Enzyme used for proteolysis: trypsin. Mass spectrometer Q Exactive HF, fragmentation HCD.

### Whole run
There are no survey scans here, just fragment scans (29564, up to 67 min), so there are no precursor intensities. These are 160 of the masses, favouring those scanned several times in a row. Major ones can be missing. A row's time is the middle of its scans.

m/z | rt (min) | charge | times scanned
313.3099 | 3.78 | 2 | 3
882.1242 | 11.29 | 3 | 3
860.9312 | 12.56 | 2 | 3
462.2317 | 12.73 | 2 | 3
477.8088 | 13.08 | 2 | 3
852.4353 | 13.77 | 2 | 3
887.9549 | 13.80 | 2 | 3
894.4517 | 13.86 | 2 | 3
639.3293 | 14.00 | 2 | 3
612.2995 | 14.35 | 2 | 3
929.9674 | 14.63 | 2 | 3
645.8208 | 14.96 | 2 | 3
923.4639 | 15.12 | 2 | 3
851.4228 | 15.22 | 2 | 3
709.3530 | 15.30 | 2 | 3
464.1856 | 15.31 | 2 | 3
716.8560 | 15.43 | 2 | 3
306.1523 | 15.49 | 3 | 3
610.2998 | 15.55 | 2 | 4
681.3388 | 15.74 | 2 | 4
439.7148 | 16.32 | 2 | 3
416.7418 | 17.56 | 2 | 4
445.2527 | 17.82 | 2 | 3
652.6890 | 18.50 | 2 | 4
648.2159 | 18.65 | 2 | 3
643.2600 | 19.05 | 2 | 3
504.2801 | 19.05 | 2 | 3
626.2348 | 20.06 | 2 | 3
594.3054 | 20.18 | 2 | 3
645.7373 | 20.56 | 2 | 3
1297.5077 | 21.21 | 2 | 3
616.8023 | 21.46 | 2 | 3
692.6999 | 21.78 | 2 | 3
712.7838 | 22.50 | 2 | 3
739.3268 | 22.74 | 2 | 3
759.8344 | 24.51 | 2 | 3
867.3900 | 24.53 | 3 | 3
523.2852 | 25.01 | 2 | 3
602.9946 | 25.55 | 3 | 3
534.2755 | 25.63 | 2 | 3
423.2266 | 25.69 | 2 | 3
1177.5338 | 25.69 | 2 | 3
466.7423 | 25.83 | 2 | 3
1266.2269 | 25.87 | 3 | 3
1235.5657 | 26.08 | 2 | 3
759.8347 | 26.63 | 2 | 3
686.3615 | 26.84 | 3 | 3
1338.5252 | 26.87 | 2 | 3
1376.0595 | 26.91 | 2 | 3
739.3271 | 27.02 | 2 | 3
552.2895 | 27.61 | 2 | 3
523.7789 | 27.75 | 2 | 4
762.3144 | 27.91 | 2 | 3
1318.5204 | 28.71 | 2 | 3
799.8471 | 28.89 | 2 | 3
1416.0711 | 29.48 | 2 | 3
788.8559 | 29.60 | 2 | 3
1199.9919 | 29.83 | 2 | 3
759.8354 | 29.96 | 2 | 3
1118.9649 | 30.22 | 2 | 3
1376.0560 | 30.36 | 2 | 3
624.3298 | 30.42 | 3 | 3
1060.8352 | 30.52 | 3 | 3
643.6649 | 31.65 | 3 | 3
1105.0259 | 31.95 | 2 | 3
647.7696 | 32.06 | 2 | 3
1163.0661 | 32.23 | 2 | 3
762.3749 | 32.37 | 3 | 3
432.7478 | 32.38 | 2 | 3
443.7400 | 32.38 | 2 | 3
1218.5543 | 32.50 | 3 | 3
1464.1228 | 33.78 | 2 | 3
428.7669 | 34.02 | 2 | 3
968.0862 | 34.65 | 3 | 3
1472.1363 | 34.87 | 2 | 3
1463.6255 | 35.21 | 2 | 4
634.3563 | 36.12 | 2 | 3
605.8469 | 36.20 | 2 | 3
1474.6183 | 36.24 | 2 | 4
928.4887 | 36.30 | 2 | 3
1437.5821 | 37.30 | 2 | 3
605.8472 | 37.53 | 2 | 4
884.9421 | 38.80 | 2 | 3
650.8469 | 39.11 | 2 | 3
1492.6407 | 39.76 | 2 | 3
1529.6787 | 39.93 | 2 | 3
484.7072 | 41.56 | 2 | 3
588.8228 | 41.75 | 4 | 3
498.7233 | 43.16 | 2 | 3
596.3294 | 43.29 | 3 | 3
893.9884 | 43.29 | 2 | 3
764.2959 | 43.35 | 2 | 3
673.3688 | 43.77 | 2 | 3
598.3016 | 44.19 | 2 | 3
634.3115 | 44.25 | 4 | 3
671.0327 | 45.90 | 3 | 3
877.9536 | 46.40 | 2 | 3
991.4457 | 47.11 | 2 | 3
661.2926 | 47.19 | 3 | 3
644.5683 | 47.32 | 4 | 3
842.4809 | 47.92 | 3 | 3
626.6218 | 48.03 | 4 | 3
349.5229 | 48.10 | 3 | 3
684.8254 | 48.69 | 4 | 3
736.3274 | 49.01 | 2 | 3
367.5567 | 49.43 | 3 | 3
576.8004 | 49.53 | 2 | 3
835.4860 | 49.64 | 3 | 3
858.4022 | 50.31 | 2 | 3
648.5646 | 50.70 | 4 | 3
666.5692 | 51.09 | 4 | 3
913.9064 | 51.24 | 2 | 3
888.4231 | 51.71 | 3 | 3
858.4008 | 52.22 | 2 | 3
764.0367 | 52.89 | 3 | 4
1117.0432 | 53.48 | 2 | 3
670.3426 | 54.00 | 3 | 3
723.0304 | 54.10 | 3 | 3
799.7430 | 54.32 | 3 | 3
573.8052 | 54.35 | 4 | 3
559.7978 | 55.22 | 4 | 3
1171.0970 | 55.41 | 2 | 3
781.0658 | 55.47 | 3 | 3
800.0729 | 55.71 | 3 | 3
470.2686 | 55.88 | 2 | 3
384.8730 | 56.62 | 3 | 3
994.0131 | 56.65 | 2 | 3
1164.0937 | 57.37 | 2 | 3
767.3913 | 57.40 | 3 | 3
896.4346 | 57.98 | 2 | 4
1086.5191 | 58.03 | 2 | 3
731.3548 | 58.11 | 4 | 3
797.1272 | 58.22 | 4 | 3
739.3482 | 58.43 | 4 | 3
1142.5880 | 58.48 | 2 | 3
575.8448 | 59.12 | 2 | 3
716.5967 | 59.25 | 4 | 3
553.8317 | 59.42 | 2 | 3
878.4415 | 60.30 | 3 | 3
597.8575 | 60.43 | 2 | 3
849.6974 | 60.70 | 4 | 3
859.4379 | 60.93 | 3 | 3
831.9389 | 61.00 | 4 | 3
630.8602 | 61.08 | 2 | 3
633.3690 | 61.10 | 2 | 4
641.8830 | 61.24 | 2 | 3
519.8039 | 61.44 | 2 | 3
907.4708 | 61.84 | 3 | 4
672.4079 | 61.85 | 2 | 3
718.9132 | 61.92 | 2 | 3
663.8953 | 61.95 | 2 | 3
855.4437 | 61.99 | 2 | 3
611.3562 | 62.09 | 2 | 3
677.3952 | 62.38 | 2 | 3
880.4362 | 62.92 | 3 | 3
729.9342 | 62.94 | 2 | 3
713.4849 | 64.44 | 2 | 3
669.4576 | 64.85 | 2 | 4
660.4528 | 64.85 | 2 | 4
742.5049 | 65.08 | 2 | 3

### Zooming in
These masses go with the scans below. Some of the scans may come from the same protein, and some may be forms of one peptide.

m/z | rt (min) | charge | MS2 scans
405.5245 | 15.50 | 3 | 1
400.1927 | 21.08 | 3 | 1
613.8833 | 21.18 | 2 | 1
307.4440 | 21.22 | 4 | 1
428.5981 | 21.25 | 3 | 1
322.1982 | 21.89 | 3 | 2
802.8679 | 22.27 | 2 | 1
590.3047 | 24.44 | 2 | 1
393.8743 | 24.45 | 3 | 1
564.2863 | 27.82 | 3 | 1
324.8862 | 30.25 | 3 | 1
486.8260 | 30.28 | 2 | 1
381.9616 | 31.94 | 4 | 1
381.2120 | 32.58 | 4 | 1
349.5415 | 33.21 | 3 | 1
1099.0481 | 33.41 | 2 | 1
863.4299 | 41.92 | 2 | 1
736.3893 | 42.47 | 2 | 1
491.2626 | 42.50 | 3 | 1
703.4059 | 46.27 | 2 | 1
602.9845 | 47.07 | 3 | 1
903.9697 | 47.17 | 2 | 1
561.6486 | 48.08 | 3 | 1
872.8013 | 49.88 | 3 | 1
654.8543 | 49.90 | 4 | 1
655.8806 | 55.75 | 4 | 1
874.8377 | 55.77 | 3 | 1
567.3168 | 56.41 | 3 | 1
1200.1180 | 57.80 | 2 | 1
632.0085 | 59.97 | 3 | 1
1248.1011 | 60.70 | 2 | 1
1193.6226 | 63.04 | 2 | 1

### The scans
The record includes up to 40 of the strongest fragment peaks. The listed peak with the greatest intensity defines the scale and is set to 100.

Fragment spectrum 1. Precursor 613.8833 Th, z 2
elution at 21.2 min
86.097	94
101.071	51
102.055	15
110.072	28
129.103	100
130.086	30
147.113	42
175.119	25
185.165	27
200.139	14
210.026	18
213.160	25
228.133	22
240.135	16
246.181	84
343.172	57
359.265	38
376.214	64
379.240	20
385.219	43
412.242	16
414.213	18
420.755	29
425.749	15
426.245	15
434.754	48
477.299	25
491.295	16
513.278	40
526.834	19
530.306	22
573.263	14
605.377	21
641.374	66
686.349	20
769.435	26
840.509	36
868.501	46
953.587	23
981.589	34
Proposed sequence: RADAVKQVLVK - confident, 99%
Labelled peaks:
* 86.097 = Imm-L/I
* 101.071 = Imm-Q
* 129.103 = y1-H2O
* 130.086 = y1-NH3
* 147.113 = y1
* 185.165 = internal VL-CO
* 200.139 = internal QV-CO
* 213.160 = internal VL
* 228.133 = internal QV
* 246.181 = y2
* 343.172 = b3
* 359.265 = y3
* 376.214 = b7-H2O++
* 385.219 = b7++
* 414.213 = b4
* 425.749 = b8-H2O++
* 426.245 = b8-NH3++
* 434.754 = b8++
* 491.295 = b9++
* 513.278 = b5
* 526.834 = y10-H2O++
* 605.377 = precursor-NH3++
* 641.374 = b6
* 769.435 = b7
* 840.509 = a8
* 868.501 = b8
* 953.587 = a9
* 981.589 = b9

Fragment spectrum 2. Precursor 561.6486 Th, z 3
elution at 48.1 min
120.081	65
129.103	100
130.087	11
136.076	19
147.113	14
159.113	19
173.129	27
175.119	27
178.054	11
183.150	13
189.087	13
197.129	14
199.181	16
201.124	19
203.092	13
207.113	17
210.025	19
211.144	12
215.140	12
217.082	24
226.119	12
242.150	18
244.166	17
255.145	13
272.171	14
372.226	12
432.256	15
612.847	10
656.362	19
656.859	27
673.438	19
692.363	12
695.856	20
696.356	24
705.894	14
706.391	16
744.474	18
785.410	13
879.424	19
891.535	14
Proposed sequence: GSKVSFGEFALKSVAR - confident, 99%
Labelled peaks:
* 120.081 = Imm-F
* 175.119 = y1
* 255.145 = b3-H2O
* 272.171 = y5-NH3++
* 372.226 = b4
* 432.256 = y4
* 612.847 = y11++
* 656.362 = y12++
* 656.859 = y12++ 13C
* 673.438 = y6
* 705.894 = y13++
* 706.391 = y13++ 13C
* 744.474 = y7
* 891.535 = y8

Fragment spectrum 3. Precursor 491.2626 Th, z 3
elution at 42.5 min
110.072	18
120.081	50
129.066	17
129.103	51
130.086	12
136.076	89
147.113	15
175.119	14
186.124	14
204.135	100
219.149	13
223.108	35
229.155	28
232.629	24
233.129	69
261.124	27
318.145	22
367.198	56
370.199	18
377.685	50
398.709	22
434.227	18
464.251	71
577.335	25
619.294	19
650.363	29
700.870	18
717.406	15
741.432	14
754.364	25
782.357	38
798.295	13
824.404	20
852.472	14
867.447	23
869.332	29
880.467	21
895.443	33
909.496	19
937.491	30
Proposed sequence: AGYGRNYLLPYGK - confident, 99%
Labelled peaks:
* 129.066 = b2
* 129.103 = y1-H2O
* 130.086 = y1-NH3
* 136.076 = Imm-Y
* 147.113 = y1
* 186.124 = y2-H2O
* 204.135 = y2
* 232.629 = y4++
* 233.129 = internal PY-CO
* 261.124 = internal PY
* 318.145 = internal PYG
* 367.198 = y3
* 464.251 = y4
* 577.335 = y5
* 619.294 = b6
* 700.870 = y12++
* 754.364 = a7
* 782.357 = b7
* 867.447 = a8
* 895.443 = b8

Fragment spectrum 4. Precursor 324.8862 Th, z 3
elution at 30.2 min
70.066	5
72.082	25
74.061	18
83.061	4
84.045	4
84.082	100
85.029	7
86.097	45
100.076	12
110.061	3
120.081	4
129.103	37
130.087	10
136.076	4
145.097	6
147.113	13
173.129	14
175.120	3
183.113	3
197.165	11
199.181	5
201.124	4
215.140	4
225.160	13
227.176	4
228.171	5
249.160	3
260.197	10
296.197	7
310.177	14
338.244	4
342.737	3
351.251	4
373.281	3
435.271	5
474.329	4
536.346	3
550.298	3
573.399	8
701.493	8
Proposed sequence: ATVKVTLIK - confident, 99%
Labelled peaks:
* 72.082 = Imm-V
* 74.061 = y1++
* 84.082 = Imm-K-NH3
* 86.097 = Imm-L/I
* 129.103 = y1-H2O
* 130.087 = y1-NH3
* 145.097 = a2
* 147.113 = y1
* 260.197 = y2
* 342.737 = y6-NH3++
* 351.251 = y6++
* 373.281 = y3
* 474.329 = y4
* 573.399 = y5
* 701.493 = y6

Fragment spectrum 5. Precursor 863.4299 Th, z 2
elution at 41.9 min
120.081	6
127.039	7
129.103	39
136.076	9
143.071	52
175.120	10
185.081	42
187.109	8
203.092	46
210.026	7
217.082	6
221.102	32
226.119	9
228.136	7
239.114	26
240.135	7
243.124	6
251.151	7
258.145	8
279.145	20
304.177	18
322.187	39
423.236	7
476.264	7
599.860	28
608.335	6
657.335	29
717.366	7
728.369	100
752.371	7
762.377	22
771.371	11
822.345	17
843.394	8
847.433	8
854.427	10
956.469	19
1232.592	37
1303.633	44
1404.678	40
Proposed sequence: ALHTAFELDAPARQGE - confident, 99%
Labelled peaks:
* 120.081 = Imm-F
* 221.102 = internal HT-H2O
* 239.114 = internal HT
* 240.135 = internal APA
* 251.151 = internal LH
* 304.177 = b3-H2O
* 322.187 = b3
* 423.236 = b4
* 476.264 = b5-H2O
* 657.335 = y6
* 728.369 = y7
* 752.371 = b7-H2O
* 771.371 = y14++
* 843.394 = y8
* 854.427 = precursor-H2O++
* 1232.592 = y11
* 1303.633 = y12
* 1404.678 = y13

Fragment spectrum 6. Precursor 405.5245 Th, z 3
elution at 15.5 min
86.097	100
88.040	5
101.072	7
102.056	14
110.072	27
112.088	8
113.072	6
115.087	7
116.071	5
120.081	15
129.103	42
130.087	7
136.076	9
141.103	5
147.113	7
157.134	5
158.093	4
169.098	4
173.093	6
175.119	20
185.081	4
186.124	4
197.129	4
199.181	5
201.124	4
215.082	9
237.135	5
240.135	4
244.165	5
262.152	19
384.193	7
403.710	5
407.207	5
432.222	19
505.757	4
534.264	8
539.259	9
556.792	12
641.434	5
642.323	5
Proposed sequence: M[Oxidation]GFGSTRAESR - confident, 99%
Labelled peaks:
* 102.056 = Imm-E
* 112.088 = Imm-R-NH3
* 120.081 = Imm-F
* 158.093 = y1-NH3
* 175.119 = y1
* 262.152 = y2
* 384.193 = precursor-CH4SO+++
* 403.710 = y7++
* 432.222 = y8++
* 505.757 = y9++
* 534.264 = y10++

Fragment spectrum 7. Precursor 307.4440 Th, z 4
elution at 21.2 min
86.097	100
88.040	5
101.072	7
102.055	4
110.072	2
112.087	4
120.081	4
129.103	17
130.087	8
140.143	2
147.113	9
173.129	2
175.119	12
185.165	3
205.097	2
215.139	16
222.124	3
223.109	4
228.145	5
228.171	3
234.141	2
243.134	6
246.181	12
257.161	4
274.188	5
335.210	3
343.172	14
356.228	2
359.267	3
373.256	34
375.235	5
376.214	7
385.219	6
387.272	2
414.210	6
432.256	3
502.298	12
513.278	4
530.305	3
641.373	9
The same neutral mass as scan 1, at another charge and at about the same time. The peaks in common include scan 1's b3, b4, b5, b6, b7++, y1, y2 and y3.
Proposed sequence: RADAVKQVLVK - confident, 99%
Labelled peaks:
* 86.097 = Imm-L/I
* 88.040 = Imm-D
* 101.072 = Imm-Q
* 112.087 = Imm-R-NH3
* 129.103 = y1-H2O
* 130.087 = y1-NH3
* 147.113 = y1
* 228.145 = b2
* 228.171 = y2-H2O
* 246.181 = y2
* 257.161 = internal KQ
* 343.172 = b3
* 356.228 = internal VKQ
* 359.267 = y3
* 376.214 = b7-H2O++
* 385.219 = b7++
* 414.210 = b4
* 513.278 = b5
* 641.373 = b6

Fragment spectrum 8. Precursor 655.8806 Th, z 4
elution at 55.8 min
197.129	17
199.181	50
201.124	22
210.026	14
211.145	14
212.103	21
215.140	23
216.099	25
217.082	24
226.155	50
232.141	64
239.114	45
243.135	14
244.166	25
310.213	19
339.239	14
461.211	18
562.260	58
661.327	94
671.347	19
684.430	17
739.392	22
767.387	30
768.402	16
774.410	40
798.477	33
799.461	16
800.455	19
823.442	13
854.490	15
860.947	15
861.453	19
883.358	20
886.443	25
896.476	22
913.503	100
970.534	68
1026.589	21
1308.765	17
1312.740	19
Proposed sequence: ISQTELKLGTLQPKLPVIVTNDGR - fairly confident, 90%
Labelled peaks:
* 201.124 = b2
* 232.141 = y2
* 310.213 = internal LPV
* 339.239 = internal PKL
* 461.211 = y4
* 562.260 = y5
* 661.327 = y6
* 774.410 = y7
* 800.455 = b7
* 854.490 = y16++
* 970.534 = y9
* 1308.765 = y12
* 1312.740 = b12

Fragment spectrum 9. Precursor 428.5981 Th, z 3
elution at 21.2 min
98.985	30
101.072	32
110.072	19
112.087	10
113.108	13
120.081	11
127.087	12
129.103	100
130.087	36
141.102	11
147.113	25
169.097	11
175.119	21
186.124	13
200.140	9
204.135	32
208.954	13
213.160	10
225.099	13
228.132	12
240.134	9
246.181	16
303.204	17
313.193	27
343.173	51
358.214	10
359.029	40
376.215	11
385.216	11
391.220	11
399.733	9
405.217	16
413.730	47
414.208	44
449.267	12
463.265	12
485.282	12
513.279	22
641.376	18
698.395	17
Compared with scan 1, this peptide measures about 57.02 Da heavier. The peaks in common include scan 1's b3, b4, b5, y1 and y2. Shifted by that mass, divided by the ion's charge: scan 1's b6 to 698.395, b7++ to 413.730, b8++ to 463.265.
Proposed sequence: RADAVK[Carbamidomethyl]QVLVK - leaning, 75%
Labelled peaks:
* 101.072 = Imm-Q
* 112.087 = Imm-R-NH3
* 129.103 = y1-H2O
* 130.087 = y1-NH3
* 147.113 = y1
* 246.181 = y2
* 343.173 = b3
* 405.217 = b7-NH3++
* 413.730 = b7++
* 414.208 = b4
* 463.265 = b8++
* 485.282 = a5
* 513.279 = b5
* 698.395 = b6

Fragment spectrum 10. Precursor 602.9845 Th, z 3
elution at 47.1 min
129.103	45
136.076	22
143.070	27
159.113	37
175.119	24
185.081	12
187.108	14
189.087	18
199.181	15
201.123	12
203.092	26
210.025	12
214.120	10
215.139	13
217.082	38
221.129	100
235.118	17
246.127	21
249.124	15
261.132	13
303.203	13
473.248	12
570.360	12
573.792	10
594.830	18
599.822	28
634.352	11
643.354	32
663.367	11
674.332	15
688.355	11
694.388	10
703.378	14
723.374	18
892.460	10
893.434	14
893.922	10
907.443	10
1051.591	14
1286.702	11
Proposed sequence: TFC[Carbamidomethyl]IPHGGGGPGVGPIGVK - fairly confident, 90%
Labelled peaks:
* 129.103 = y1-H2O
* 214.120 = internal GVG
* 221.129 = a2
* 249.124 = b2
* 303.203 = y3
* 570.360 = y6
* 594.830 = y14++
* 643.354 = y15++
* 1051.591 = y13

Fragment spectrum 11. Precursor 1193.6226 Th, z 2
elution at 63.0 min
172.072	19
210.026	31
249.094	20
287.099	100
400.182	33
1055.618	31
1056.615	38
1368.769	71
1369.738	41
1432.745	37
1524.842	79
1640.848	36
Proposed sequence: NGDIVALDGVEM[Oxidation]TPATVLATLNR - tentative, 60%
Labelled peaks:
* 172.072 = b2
* 287.099 = b3
* 400.182 = b4
* 1055.618 = y10
* 1056.615 = y10 13C
* 1432.745 = y13
* 1524.842 = y15-CH4SO

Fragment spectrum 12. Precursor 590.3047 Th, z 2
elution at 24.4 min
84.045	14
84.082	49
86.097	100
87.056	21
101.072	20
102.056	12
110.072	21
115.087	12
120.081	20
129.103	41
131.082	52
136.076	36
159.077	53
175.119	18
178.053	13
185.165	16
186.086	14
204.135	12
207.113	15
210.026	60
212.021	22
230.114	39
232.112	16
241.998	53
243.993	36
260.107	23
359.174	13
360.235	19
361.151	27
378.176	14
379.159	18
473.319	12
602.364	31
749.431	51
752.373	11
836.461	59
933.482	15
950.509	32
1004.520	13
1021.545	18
Proposed sequence: SAANSFEIRGK - fairly confident, 90%
Labelled peaks:
* 84.045 = Imm-E-H2O
* 84.082 = Imm-K-NH3
* 86.097 = Imm-L/I
* 87.056 = Imm-N
* 102.056 = Imm-E
* 120.081 = Imm-F
* 129.103 = y1-H2O
* 131.082 = a2
* 159.077 = b2
* 186.086 = internal AN
* 204.135 = y2
* 230.114 = b3
* 360.235 = y3
* 473.319 = y4
* 602.364 = y5
* 749.431 = y6
* 836.461 = y7
* 933.482 = y8-NH3
* 950.509 = y8
* 1004.520 = y9-NH3
* 1021.545 = y9

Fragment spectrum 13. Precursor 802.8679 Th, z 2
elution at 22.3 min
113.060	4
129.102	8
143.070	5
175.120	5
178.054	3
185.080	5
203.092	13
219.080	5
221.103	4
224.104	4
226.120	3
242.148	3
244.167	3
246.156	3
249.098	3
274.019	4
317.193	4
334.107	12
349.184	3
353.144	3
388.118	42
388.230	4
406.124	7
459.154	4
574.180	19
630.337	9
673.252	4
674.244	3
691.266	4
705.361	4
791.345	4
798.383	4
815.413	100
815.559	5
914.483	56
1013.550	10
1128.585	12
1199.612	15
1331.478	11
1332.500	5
Proposed sequence: EEM[Oxidation]ADVVGQQNAAAR - confident, 99%
Labelled peaks:
* 175.120 = y1
* 219.080 = internal M[Oxidation]A
* 246.156 = y2
* 317.193 = y3
* 334.107 = internal M[Oxidation]AD
* 388.118 = b3-H2O
* 388.230 = y4
* 406.124 = b3
* 459.154 = b4-H2O
* 574.180 = b5-H2O
* 630.337 = y6
* 673.252 = b6-H2O
* 691.266 = b6
* 798.383 = y8-NH3
* 815.413 = y8
* 914.483 = y9
* 1013.550 = y10
* 1128.585 = y11
* 1199.612 = y12

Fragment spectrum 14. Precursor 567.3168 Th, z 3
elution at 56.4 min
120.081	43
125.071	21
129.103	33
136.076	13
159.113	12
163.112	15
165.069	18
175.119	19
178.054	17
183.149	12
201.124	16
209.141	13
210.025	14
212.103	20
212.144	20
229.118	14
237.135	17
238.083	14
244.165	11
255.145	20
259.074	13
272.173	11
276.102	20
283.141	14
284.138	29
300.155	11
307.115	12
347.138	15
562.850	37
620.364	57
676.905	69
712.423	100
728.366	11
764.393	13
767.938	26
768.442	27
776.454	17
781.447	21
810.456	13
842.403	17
Proposed sequence: M[Oxidation]QALDALLNRVSVPR with an M+1 precursor - confident, 99%
Labelled peaks:
* 175.119 = y1
* 201.124 = internal LD-CO
* 212.103 = b2-CH4SO
* 229.118 = internal LD
* 255.145 = y2-NH3
* 259.074 = b2-NH3
* 272.173 = y2
* 276.102 = b2
* 283.141 = b3-CH4SO
* 300.155 = internal ALD
* 347.138 = b3
* 562.850 = y10++
* 620.364 = y11++
* 676.905 = y12++
* 712.423 = y13++
* 767.938 = y14-NH3++
* 768.442 = y14-NH3++ 13C
* 776.454 = y14++
* 810.456 = y7-NH3

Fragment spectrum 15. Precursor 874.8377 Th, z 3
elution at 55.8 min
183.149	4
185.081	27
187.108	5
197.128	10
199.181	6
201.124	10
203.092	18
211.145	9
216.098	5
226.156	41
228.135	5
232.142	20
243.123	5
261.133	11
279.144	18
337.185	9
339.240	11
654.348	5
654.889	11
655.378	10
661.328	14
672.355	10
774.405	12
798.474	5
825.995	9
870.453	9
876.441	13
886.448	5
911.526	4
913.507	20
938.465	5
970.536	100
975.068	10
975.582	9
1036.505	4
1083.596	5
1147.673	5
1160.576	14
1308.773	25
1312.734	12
Proposed sequence: ISQTELKLGTLQPKLPVIVTNDGR with an M+2 precursor - leaning, 65% or ISQTELKLGTLQ[Deamidated]PKLPVIVTNDGR with an M+1 precursor - doubtful, 25%
Either deamidation, or the instrument picked a heavier isotope.
Labelled peaks (top candidate):
* 183.149 = internal LP-CO
* 197.128 = internal PV
* 201.124 = b2
* 211.145 = internal LP
* 216.098 = internal SQ
* 226.156 = internal PK
* 232.142 = y2
* 339.240 = internal PKL
* 654.348 = b6-H2O
* 654.889 = y12++
* 661.328 = y6
* 672.355 = b6
* 774.405 = y7
* 825.995 = b15++
* 970.536 = y9
* 975.068 = y18++
* 1083.596 = y10
* 1308.773 = y12
* 1312.734 = b12

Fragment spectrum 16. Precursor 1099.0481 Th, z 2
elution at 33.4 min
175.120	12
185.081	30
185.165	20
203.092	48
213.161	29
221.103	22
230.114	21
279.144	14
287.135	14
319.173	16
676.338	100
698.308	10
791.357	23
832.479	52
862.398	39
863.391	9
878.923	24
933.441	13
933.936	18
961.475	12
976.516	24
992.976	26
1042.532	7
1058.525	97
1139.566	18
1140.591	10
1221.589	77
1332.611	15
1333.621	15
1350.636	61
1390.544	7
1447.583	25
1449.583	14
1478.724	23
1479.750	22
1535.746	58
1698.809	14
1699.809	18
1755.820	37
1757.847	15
Proposed sequence: IVTQGYGKEYPVADNGSVSGR - confident, 99%
Labelled peaks:
* 175.120 = y1
* 185.165 = a2
* 213.161 = b2
* 230.114 = internal TQ
* 287.135 = internal TQG
* 319.173 = y3
* 676.338 = y7
* 791.357 = y8
* 862.398 = y9
* 933.441 = y18-H2O++
* 933.936 = y18-NH3++
* 961.475 = y10
* 976.516 = b9
* 992.976 = y19++
* 1058.525 = y11
* 1139.566 = b10
* 1221.589 = y12
* 1332.611 = y13-H2O
* 1333.621 = y13-NH3
* 1350.636 = y13
* 1478.724 = y14
* 1535.746 = y15
* 1698.809 = y16
* 1699.809 = y16 13C
* 1755.820 = y17

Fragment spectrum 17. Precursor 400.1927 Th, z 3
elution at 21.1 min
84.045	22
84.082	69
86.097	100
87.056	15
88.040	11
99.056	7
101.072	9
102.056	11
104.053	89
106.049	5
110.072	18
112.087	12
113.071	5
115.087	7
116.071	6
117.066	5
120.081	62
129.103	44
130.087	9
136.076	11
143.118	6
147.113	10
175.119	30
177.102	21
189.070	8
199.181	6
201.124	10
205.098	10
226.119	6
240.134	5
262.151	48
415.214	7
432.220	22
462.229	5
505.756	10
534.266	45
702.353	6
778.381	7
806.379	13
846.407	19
Relative to scan 6, this peptide measures about 16.00 Da lighter. Recurring here: scan 6's y1, y2, y8++, y9++ and y10++.
Proposed sequence: MGFGSTRAESR - confident, 99%
Labelled peaks:
* 84.045 = Imm-E-H2O
* 102.056 = Imm-E
* 104.053 = Imm-M
* 112.087 = Imm-R-NH3
* 120.081 = Imm-F
* 175.119 = y1
* 177.102 = internal GF-CO
* 189.070 = b2
* 205.098 = internal GF
* 262.151 = y2
* 432.220 = y8++
* 462.229 = y4
* 505.756 = y9++
* 534.266 = y10++
* 702.353 = y6-NH3
* 846.407 = y8-NH3

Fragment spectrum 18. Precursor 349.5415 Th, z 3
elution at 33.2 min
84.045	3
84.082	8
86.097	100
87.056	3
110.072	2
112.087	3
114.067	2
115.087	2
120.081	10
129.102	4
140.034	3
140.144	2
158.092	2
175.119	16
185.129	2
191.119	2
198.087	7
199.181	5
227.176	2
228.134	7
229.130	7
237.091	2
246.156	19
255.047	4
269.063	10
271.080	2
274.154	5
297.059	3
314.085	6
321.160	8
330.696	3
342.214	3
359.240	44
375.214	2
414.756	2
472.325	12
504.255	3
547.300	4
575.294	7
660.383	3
Proposed sequence: AFREAILAR - confident, 99%
Labelled peaks:
* 84.045 = Imm-E-H2O
* 86.097 = Imm-L/I
* 112.087 = Imm-R-NH3
* 120.081 = Imm-F
* 158.092 = y1-NH3
* 175.119 = y1
* 185.129 = internal AI
* 191.119 = a2
* 199.181 = internal IL-CO
* 227.176 = internal IL
* 229.130 = y2-NH3
* 246.156 = y2
* 342.214 = y3-NH3
* 359.240 = y3
* 375.214 = b3
* 414.756 = y7++
* 472.325 = y4
* 504.255 = b4
* 547.300 = a5
* 575.294 = b5

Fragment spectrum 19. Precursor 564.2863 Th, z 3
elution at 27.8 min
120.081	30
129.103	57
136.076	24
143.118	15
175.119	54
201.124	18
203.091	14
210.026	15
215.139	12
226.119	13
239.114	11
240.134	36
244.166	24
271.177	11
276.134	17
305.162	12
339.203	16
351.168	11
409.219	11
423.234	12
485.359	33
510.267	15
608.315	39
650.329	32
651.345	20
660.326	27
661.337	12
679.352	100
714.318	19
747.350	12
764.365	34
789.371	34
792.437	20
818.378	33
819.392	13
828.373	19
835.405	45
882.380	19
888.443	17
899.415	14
Proposed sequence: AVTHAQAIANGM[Oxidation]SFTR - confident, 99%
Labelled peaks:
* 120.081 = Imm-F
* 143.118 = a2
* 175.119 = y1
* 201.124 = internal VT
* 239.114 = internal TH
* 244.166 = a3
* 409.219 = b4
* 423.234 = y3
* 510.267 = y4
* 608.315 = b6
* 650.329 = y6-CH4SO
* 661.337 = b7-H2O
* 679.352 = b7
* 714.318 = y6
* 764.365 = y7-CH4SO
* 792.437 = b8
* 828.373 = y7
* 835.405 = y8-CH4SO
* 882.380 = y8-NH3
* 899.415 = y8

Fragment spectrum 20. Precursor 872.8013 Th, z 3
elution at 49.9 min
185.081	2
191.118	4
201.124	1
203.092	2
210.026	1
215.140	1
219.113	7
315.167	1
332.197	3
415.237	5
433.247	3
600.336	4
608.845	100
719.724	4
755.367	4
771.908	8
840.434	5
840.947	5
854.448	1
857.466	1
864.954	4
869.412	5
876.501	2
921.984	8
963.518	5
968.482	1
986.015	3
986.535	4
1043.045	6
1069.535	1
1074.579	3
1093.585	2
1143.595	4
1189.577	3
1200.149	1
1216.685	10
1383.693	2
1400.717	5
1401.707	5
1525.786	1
Proposed sequence: AFITVNKNSVPNDPRSPFVTSGLR - fairly confident, 90%
Labelled peaks:
* 191.118 = a2
* 201.124 = internal TV
* 215.140 = internal IT
* 219.113 = b2
* 315.167 = internal TVN
* 332.197 = b3
* 415.237 = b4-H2O
* 433.247 = b4
* 600.336 = y11-NH3++
* 608.845 = y11++
* 771.908 = y14++
* 864.954 = y16++
* 876.501 = y8
* 921.984 = y17++
* 963.518 = y9
* 986.015 = y18++
* 1043.045 = y19++
* 1074.579 = b10
* 1216.685 = y11
* 1383.693 = b13-NH3
* 1400.717 = b13
* 1525.786 = y14-NH3

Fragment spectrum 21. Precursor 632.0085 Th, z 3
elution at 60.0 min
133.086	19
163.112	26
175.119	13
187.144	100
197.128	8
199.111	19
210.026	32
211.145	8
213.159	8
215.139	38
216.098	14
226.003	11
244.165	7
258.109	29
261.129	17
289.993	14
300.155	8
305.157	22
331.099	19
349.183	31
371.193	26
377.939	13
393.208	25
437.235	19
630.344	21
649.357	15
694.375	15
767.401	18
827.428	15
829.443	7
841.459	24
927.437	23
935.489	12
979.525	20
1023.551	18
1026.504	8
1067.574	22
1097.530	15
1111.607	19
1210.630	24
Proposed sequence: TIAGEIVLAVC[Carbamidomethyl]GSSFKNK - fairly confident, 90%
Labelled peaks:
* 187.144 = a2
* 197.128 = b2-H2O
* 215.139 = b2
* 258.109 = internal AGE
* 300.155 = internal GEI
* 371.193 = internal IAGE
* 767.401 = y7
* 927.437 = y8
* 1026.504 = y9
* 1097.530 = y10
* 1210.630 = y11

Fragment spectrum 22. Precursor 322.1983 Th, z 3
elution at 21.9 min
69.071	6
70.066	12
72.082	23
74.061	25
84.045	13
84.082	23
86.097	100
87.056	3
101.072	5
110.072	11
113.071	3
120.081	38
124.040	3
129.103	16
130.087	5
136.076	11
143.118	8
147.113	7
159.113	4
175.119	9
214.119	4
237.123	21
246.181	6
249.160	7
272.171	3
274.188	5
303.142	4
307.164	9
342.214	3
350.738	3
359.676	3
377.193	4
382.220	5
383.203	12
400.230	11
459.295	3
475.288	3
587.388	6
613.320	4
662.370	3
Proposed sequence: TYIKNVVK - confident, 99%
Labelled peaks:
* 72.082 = Imm-V
* 74.061 = y1++
* 84.082 = Imm-K-NH3
* 86.097 = Imm-L/I
* 87.056 = Imm-N
* 129.103 = y1-H2O
* 130.087 = y1-NH3
* 136.076 = Imm-Y
* 147.113 = y1
* 214.119 = internal NV
* 237.123 = a2
* 246.181 = y2
* 342.214 = internal KNV
* 350.738 = y6++
* 459.295 = y4
* 587.388 = y5

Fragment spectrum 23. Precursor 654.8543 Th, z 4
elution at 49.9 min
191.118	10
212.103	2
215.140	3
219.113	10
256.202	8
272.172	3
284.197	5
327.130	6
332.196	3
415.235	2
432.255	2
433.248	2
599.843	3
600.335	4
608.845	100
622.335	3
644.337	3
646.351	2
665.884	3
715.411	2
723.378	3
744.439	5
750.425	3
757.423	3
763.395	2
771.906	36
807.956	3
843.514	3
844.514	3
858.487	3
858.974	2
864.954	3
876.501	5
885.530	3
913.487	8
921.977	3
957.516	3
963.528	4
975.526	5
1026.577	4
Same neutral mass as scan 20, in a different charge state and at about the same time. Shared peaks include that scan's b3, b4, y8, y9, y11++, y14++, y16++ and y17++.
Proposed sequence: AFITVNKNSVPNDPRSPFVTSGLR - confident, 99%
Labelled peaks:
* 191.118 = a2
* 212.103 = internal PN
* 215.140 = internal IT
* 219.113 = b2
* 327.130 = internal PND
* 332.196 = b3
* 415.235 = b4-H2O
* 432.255 = y4
* 433.248 = b4
* 599.843 = y11-H2O++
* 600.335 = y11-NH3++
* 608.845 = y11++
* 646.351 = b6
* 723.378 = y13++
* 757.423 = b7-NH3
* 763.395 = y14-NH3++
* 771.906 = y14++
* 858.487 = y8-H2O
* 864.954 = y16++
* 876.501 = y8
* 921.977 = y17++
* 957.516 = b9-H2O
* 963.528 = y9
* 975.526 = b9

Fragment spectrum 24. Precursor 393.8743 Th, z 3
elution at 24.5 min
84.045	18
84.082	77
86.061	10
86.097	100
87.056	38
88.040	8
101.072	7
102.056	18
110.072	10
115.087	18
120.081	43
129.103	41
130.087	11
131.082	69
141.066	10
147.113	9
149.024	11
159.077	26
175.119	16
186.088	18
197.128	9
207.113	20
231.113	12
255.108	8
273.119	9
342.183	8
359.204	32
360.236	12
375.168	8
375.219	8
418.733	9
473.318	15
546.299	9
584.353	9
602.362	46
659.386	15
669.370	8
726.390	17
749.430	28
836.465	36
Same neutral mass as scan 12, in a different charge state and at about the same time. The peaks in common include that scan's b2, y3, y4, y5, y6 and y7.
Proposed sequence: SAANSFEIRGK - confident, 99%
Labelled peaks:
* 84.045 = Imm-E-H2O
* 84.082 = Imm-K-NH3
* 86.097 = Imm-L/I
* 87.056 = Imm-N
* 102.056 = Imm-E
* 120.081 = Imm-F
* 129.103 = y1-H2O
* 130.087 = y1-NH3
* 131.082 = a2
* 141.066 = b2-H2O
* 147.113 = y1
* 159.077 = b2
* 186.088 = internal AN
* 255.108 = internal ANS-H2O
* 273.119 = internal ANS
* 360.236 = y3
* 375.219 = y6++
* 418.733 = y7++
* 473.318 = y4
* 584.353 = y5-H2O
* 602.362 = y5
* 749.430 = y6
* 836.465 = y7

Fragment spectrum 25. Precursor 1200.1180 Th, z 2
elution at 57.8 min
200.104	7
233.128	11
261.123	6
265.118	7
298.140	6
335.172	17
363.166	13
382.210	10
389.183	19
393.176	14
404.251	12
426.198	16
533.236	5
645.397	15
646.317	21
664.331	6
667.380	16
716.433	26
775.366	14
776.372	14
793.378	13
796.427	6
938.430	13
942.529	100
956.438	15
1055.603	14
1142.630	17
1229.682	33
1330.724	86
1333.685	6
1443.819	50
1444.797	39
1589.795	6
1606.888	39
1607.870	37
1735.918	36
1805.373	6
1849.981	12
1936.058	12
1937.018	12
Proposed sequence: AAGYTSIEYITSSLPEAQLKEK - confident, 99%
Labelled peaks:
* 200.104 = b3
* 265.118 = internal YT
* 298.140 = internal PEA
* 335.172 = a4
* 363.166 = b4
* 393.176 = internal AGYT
* 404.251 = y3
* 426.198 = internal PEAQ
* 533.236 = b6-H2O
* 645.397 = y5
* 646.317 = b7-H2O
* 664.331 = b7
* 667.380 = internal PEAQLK
* 716.433 = y6
* 775.366 = b8-H2O
* 776.372 = b8-H2O 13C
* 793.378 = b8
* 938.430 = b9-H2O
* 942.529 = y8
* 956.438 = b9
* 1055.603 = y9
* 1142.630 = y10
* 1229.682 = y11
* 1330.724 = y12
* 1443.819 = y13
* 1606.888 = y14
* 1735.918 = y15
* 1936.058 = y17

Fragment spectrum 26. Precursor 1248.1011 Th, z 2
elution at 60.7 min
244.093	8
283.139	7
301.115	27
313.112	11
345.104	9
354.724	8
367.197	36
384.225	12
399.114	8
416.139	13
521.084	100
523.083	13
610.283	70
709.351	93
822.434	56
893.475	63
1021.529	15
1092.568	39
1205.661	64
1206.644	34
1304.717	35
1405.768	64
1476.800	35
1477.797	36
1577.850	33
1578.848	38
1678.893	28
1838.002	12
Proposed sequence: ANDDAGDGTTTATVLAQAIVNEGYK - confident, 99%
Labelled peaks:
* 244.093 = internal NE
* 301.115 = b3
* 345.104 = internal NDD
* 367.197 = y3
* 384.225 = internal LAQA
* 399.114 = b4-NH3
* 416.139 = b4
* 610.283 = y5
* 709.351 = y6
* 822.434 = y7
* 893.475 = y8
* 1021.529 = y9
* 1092.568 = y10
* 1205.661 = y11
* 1304.717 = y12
* 1405.768 = y13
* 1476.800 = y14
* 1477.797 = y14 13C
* 1577.850 = y15
* 1578.848 = y15 13C
* 1678.893 = y16

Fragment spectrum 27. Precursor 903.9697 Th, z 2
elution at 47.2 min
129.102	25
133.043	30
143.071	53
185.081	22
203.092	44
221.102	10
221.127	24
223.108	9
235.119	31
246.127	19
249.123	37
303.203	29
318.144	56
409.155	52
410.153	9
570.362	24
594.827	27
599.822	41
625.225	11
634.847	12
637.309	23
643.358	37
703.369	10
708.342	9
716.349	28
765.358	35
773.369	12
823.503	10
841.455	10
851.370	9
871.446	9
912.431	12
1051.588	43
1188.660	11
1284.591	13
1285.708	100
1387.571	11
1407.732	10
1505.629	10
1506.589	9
Same neutral mass as scan 10, in a different charge state and at about the same time. The peaks in common include that scan's b2, y3, y6, y13, y14++ and y15++.
Proposed sequence: TFC[Carbamidomethyl]IPHGGGGPGVGPIGVK - fairly confident, 90%
Labelled peaks:
* 129.102 = y1-H2O
* 133.043 = Imm-C(cam)
* 221.127 = a2
* 235.119 = internal PH
* 249.123 = b2
* 303.203 = y3
* 409.155 = b3
* 570.362 = y6
* 594.827 = y14++
* 634.847 = y15-NH3++
* 643.358 = y15++
* 823.503 = y9
* 1051.588 = y13
* 1188.660 = y14
* 1285.708 = y15

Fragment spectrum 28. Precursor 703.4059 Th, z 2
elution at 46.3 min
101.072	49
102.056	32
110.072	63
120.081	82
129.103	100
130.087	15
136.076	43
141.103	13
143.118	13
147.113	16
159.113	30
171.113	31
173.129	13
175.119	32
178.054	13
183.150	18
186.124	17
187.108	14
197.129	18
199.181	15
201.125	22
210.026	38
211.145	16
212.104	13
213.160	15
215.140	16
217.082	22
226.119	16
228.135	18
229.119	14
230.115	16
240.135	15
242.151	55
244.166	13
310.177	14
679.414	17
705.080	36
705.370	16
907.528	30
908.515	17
Proposed sequence: LGAASVDLGKLAYK - fairly confident, 90%
Labelled peaks:
* 129.103 = y1-H2O
* 130.087 = y1-NH3
* 136.076 = Imm-Y
* 143.118 = a2
* 147.113 = y1
* 171.113 = b2
* 212.104 = internal AAS-H2O
* 230.115 = internal AAS
* 242.151 = b3
* 310.177 = y2
* 679.414 = y6
* 907.528 = y8

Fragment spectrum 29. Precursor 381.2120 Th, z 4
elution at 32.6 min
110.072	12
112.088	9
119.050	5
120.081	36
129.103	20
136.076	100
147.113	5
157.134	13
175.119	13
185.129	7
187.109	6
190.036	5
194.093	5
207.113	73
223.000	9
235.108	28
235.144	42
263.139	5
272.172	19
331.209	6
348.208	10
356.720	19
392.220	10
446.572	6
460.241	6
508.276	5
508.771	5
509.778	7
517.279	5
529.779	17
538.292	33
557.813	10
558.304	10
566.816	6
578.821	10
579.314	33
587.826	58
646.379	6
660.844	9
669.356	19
Proposed sequence: IAYVSFEQRRPR - confident, 99%
Labelled peaks:
* 112.088 = Imm-R-NH3
* 120.081 = Imm-F
* 136.076 = Imm-Y
* 157.134 = a2
* 175.119 = y1
* 185.129 = b2
* 187.109 = internal VS
* 207.113 = internal AY-CO
* 235.108 = internal AY
* 235.144 = internal YV-CO
* 263.139 = internal YV
* 272.172 = y2
* 348.208 = y5-NH3++
* 356.720 = y5++
* 392.220 = y9+++
* 446.572 = y10+++
* 529.779 = y8-NH3++
* 538.292 = y8++
* 578.821 = y9-H2O++
* 579.314 = y9-NH3++
* 587.826 = y9++
* 660.844 = y10-NH3++
* 669.356 = y10++

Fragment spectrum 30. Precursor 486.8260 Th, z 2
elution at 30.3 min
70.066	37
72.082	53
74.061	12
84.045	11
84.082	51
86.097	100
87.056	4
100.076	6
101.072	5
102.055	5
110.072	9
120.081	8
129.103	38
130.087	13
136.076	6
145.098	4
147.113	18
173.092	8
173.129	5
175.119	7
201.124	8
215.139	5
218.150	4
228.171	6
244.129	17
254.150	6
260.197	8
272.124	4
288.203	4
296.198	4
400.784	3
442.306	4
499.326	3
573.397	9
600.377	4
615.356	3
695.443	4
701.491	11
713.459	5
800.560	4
The same neutral mass as scan 4, in a different charge state and at about the same time. Recurring here: that scan's y1, y2, y5 and y6.
Proposed sequence: ATVKVTLIK - confident, 99%
Labelled peaks:
* 72.082 = Imm-V
* 74.061 = Imm-T
* 84.082 = Imm-K-NH3
* 86.097 = Imm-L/I
* 129.103 = y1-H2O
* 130.087 = y1-NH3
* 145.098 = a2
* 147.113 = y1
* 173.092 = b2
* 173.129 = internal TV-CO
* 201.124 = internal TV
* 215.139 = internal TL
* 228.171 = internal VK
* 254.150 = b3-H2O
* 260.197 = y2
* 400.784 = y7++
* 442.306 = y8-H2O++
* 499.326 = b5
* 573.397 = y5
* 600.377 = b6
* 695.443 = b7-H2O
* 701.491 = y6
* 713.459 = b7
* 800.560 = y7

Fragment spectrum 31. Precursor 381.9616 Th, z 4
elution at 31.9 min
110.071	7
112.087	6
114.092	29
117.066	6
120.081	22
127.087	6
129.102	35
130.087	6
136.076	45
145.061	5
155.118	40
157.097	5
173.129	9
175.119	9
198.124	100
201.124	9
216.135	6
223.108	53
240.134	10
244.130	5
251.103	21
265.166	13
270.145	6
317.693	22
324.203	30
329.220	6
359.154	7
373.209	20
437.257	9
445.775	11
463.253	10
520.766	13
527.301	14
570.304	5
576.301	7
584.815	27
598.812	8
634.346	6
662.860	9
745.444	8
Proposed sequence: LSGVDYQGRVFRK - fairly confident, 90%
Labelled peaks:
* 112.087 = Imm-R-NH3
* 120.081 = Imm-F
* 129.102 = y1-H2O
* 130.087 = y1-NH3
* 136.076 = Imm-Y
* 173.129 = a2
* 201.124 = b2
* 240.134 = b3-H2O
* 244.130 = internal SGV
* 359.154 = internal SGVD
* 437.257 = y7-NH3++
* 445.775 = y7++
* 527.301 = y8++
* 576.301 = y9-NH3++
* 584.815 = y9++
* 634.346 = y10++
* 662.860 = y11++
* 745.444 = y6-NH3

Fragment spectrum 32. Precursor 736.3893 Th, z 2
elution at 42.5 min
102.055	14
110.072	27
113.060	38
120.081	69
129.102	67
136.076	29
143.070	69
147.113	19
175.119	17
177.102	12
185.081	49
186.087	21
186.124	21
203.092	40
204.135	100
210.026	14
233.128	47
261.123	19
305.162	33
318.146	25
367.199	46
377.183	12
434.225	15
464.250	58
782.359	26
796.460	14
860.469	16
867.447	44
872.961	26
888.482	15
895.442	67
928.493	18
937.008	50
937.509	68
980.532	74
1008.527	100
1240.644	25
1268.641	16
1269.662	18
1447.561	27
The same neutral mass as scan 3, at another charge and at about the same time. Recurring here: scan 3's b7, b8, y1, y2, y3 and y4.
Proposed sequence: AGYGRNYLLPYGK - confident, 99%
Labelled peaks:
* 129.102 = y1-H2O
* 136.076 = Imm-Y
* 147.113 = y1
* 186.124 = y2-H2O
* 204.135 = y2
* 318.146 = internal PYG
* 367.199 = y3
* 464.250 = y4
* 782.359 = b7
* 867.447 = a8
* 895.442 = b8
* 980.532 = a9
* 1008.527 = b9
* 1240.644 = a11
* 1268.641 = b11

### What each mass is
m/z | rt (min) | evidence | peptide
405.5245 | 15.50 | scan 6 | M[Oxidation]GFGSTRAESR
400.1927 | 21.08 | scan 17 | MGFGSTRAESR
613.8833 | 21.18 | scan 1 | RADAVKQVLVK
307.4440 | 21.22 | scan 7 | RADAVKQVLVK
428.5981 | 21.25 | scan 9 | RADAVK[Carbamidomethyl]QVLVK (uncertain)
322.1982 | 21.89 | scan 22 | TYIKNVVK
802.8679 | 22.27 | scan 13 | EEM[Oxidation]ADVVGQQNAAAR
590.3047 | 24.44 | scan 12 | SAANSFEIRGK
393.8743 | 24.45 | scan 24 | SAANSFEIRGK
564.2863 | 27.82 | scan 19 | AVTHAQAIANGM[Oxidation]SFTR
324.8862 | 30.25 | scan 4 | ATVKVTLIK
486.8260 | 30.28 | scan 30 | ATVKVTLIK
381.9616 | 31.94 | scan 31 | LSGVDYQGRVFRK
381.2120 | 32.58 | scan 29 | IAYVSFEQRRPR
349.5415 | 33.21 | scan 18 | AFREAILAR
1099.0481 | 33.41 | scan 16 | IVTQGYGKEYPVADNGSVSGR
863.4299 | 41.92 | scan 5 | ALHTAFELDAPARQGE
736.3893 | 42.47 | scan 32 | AGYGRNYLLPYGK
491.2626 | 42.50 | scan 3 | AGYGRNYLLPYGK
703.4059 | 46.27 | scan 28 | LGAASVDLGKLAYK
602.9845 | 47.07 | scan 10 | TFC[Carbamidomethyl]IPHGGGGPGVGPIGVK
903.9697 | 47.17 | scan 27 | TFC[Carbamidomethyl]IPHGGGGPGVGPIGVK
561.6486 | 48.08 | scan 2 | GSKVSFGEFALKSVAR
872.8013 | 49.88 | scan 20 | AFITVNKNSVPNDPRSPFVTSGLR
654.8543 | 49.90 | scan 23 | AFITVNKNSVPNDPRSPFVTSGLR
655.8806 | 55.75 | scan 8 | ISQTELKLGTLQPKLPVIVTNDGR
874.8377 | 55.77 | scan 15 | ISQTELKLGTLQPKLPVIVTNDGR with an M+2 precursor (uncertain)
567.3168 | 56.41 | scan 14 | M[Oxidation]QALDALLNRVSVPR with an M+1 precursor
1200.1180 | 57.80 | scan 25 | AAGYTSIEYITSSLPEAQLKEK
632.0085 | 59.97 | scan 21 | TIAGEIVLAVC[Carbamidomethyl]GSSFKNK
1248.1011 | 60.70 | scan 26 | ANDDAGDGTTTATVLAQAIVNEGYK
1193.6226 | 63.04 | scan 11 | NGDIVALDGVEM[Oxidation]TPATVLATLNR (uncertain)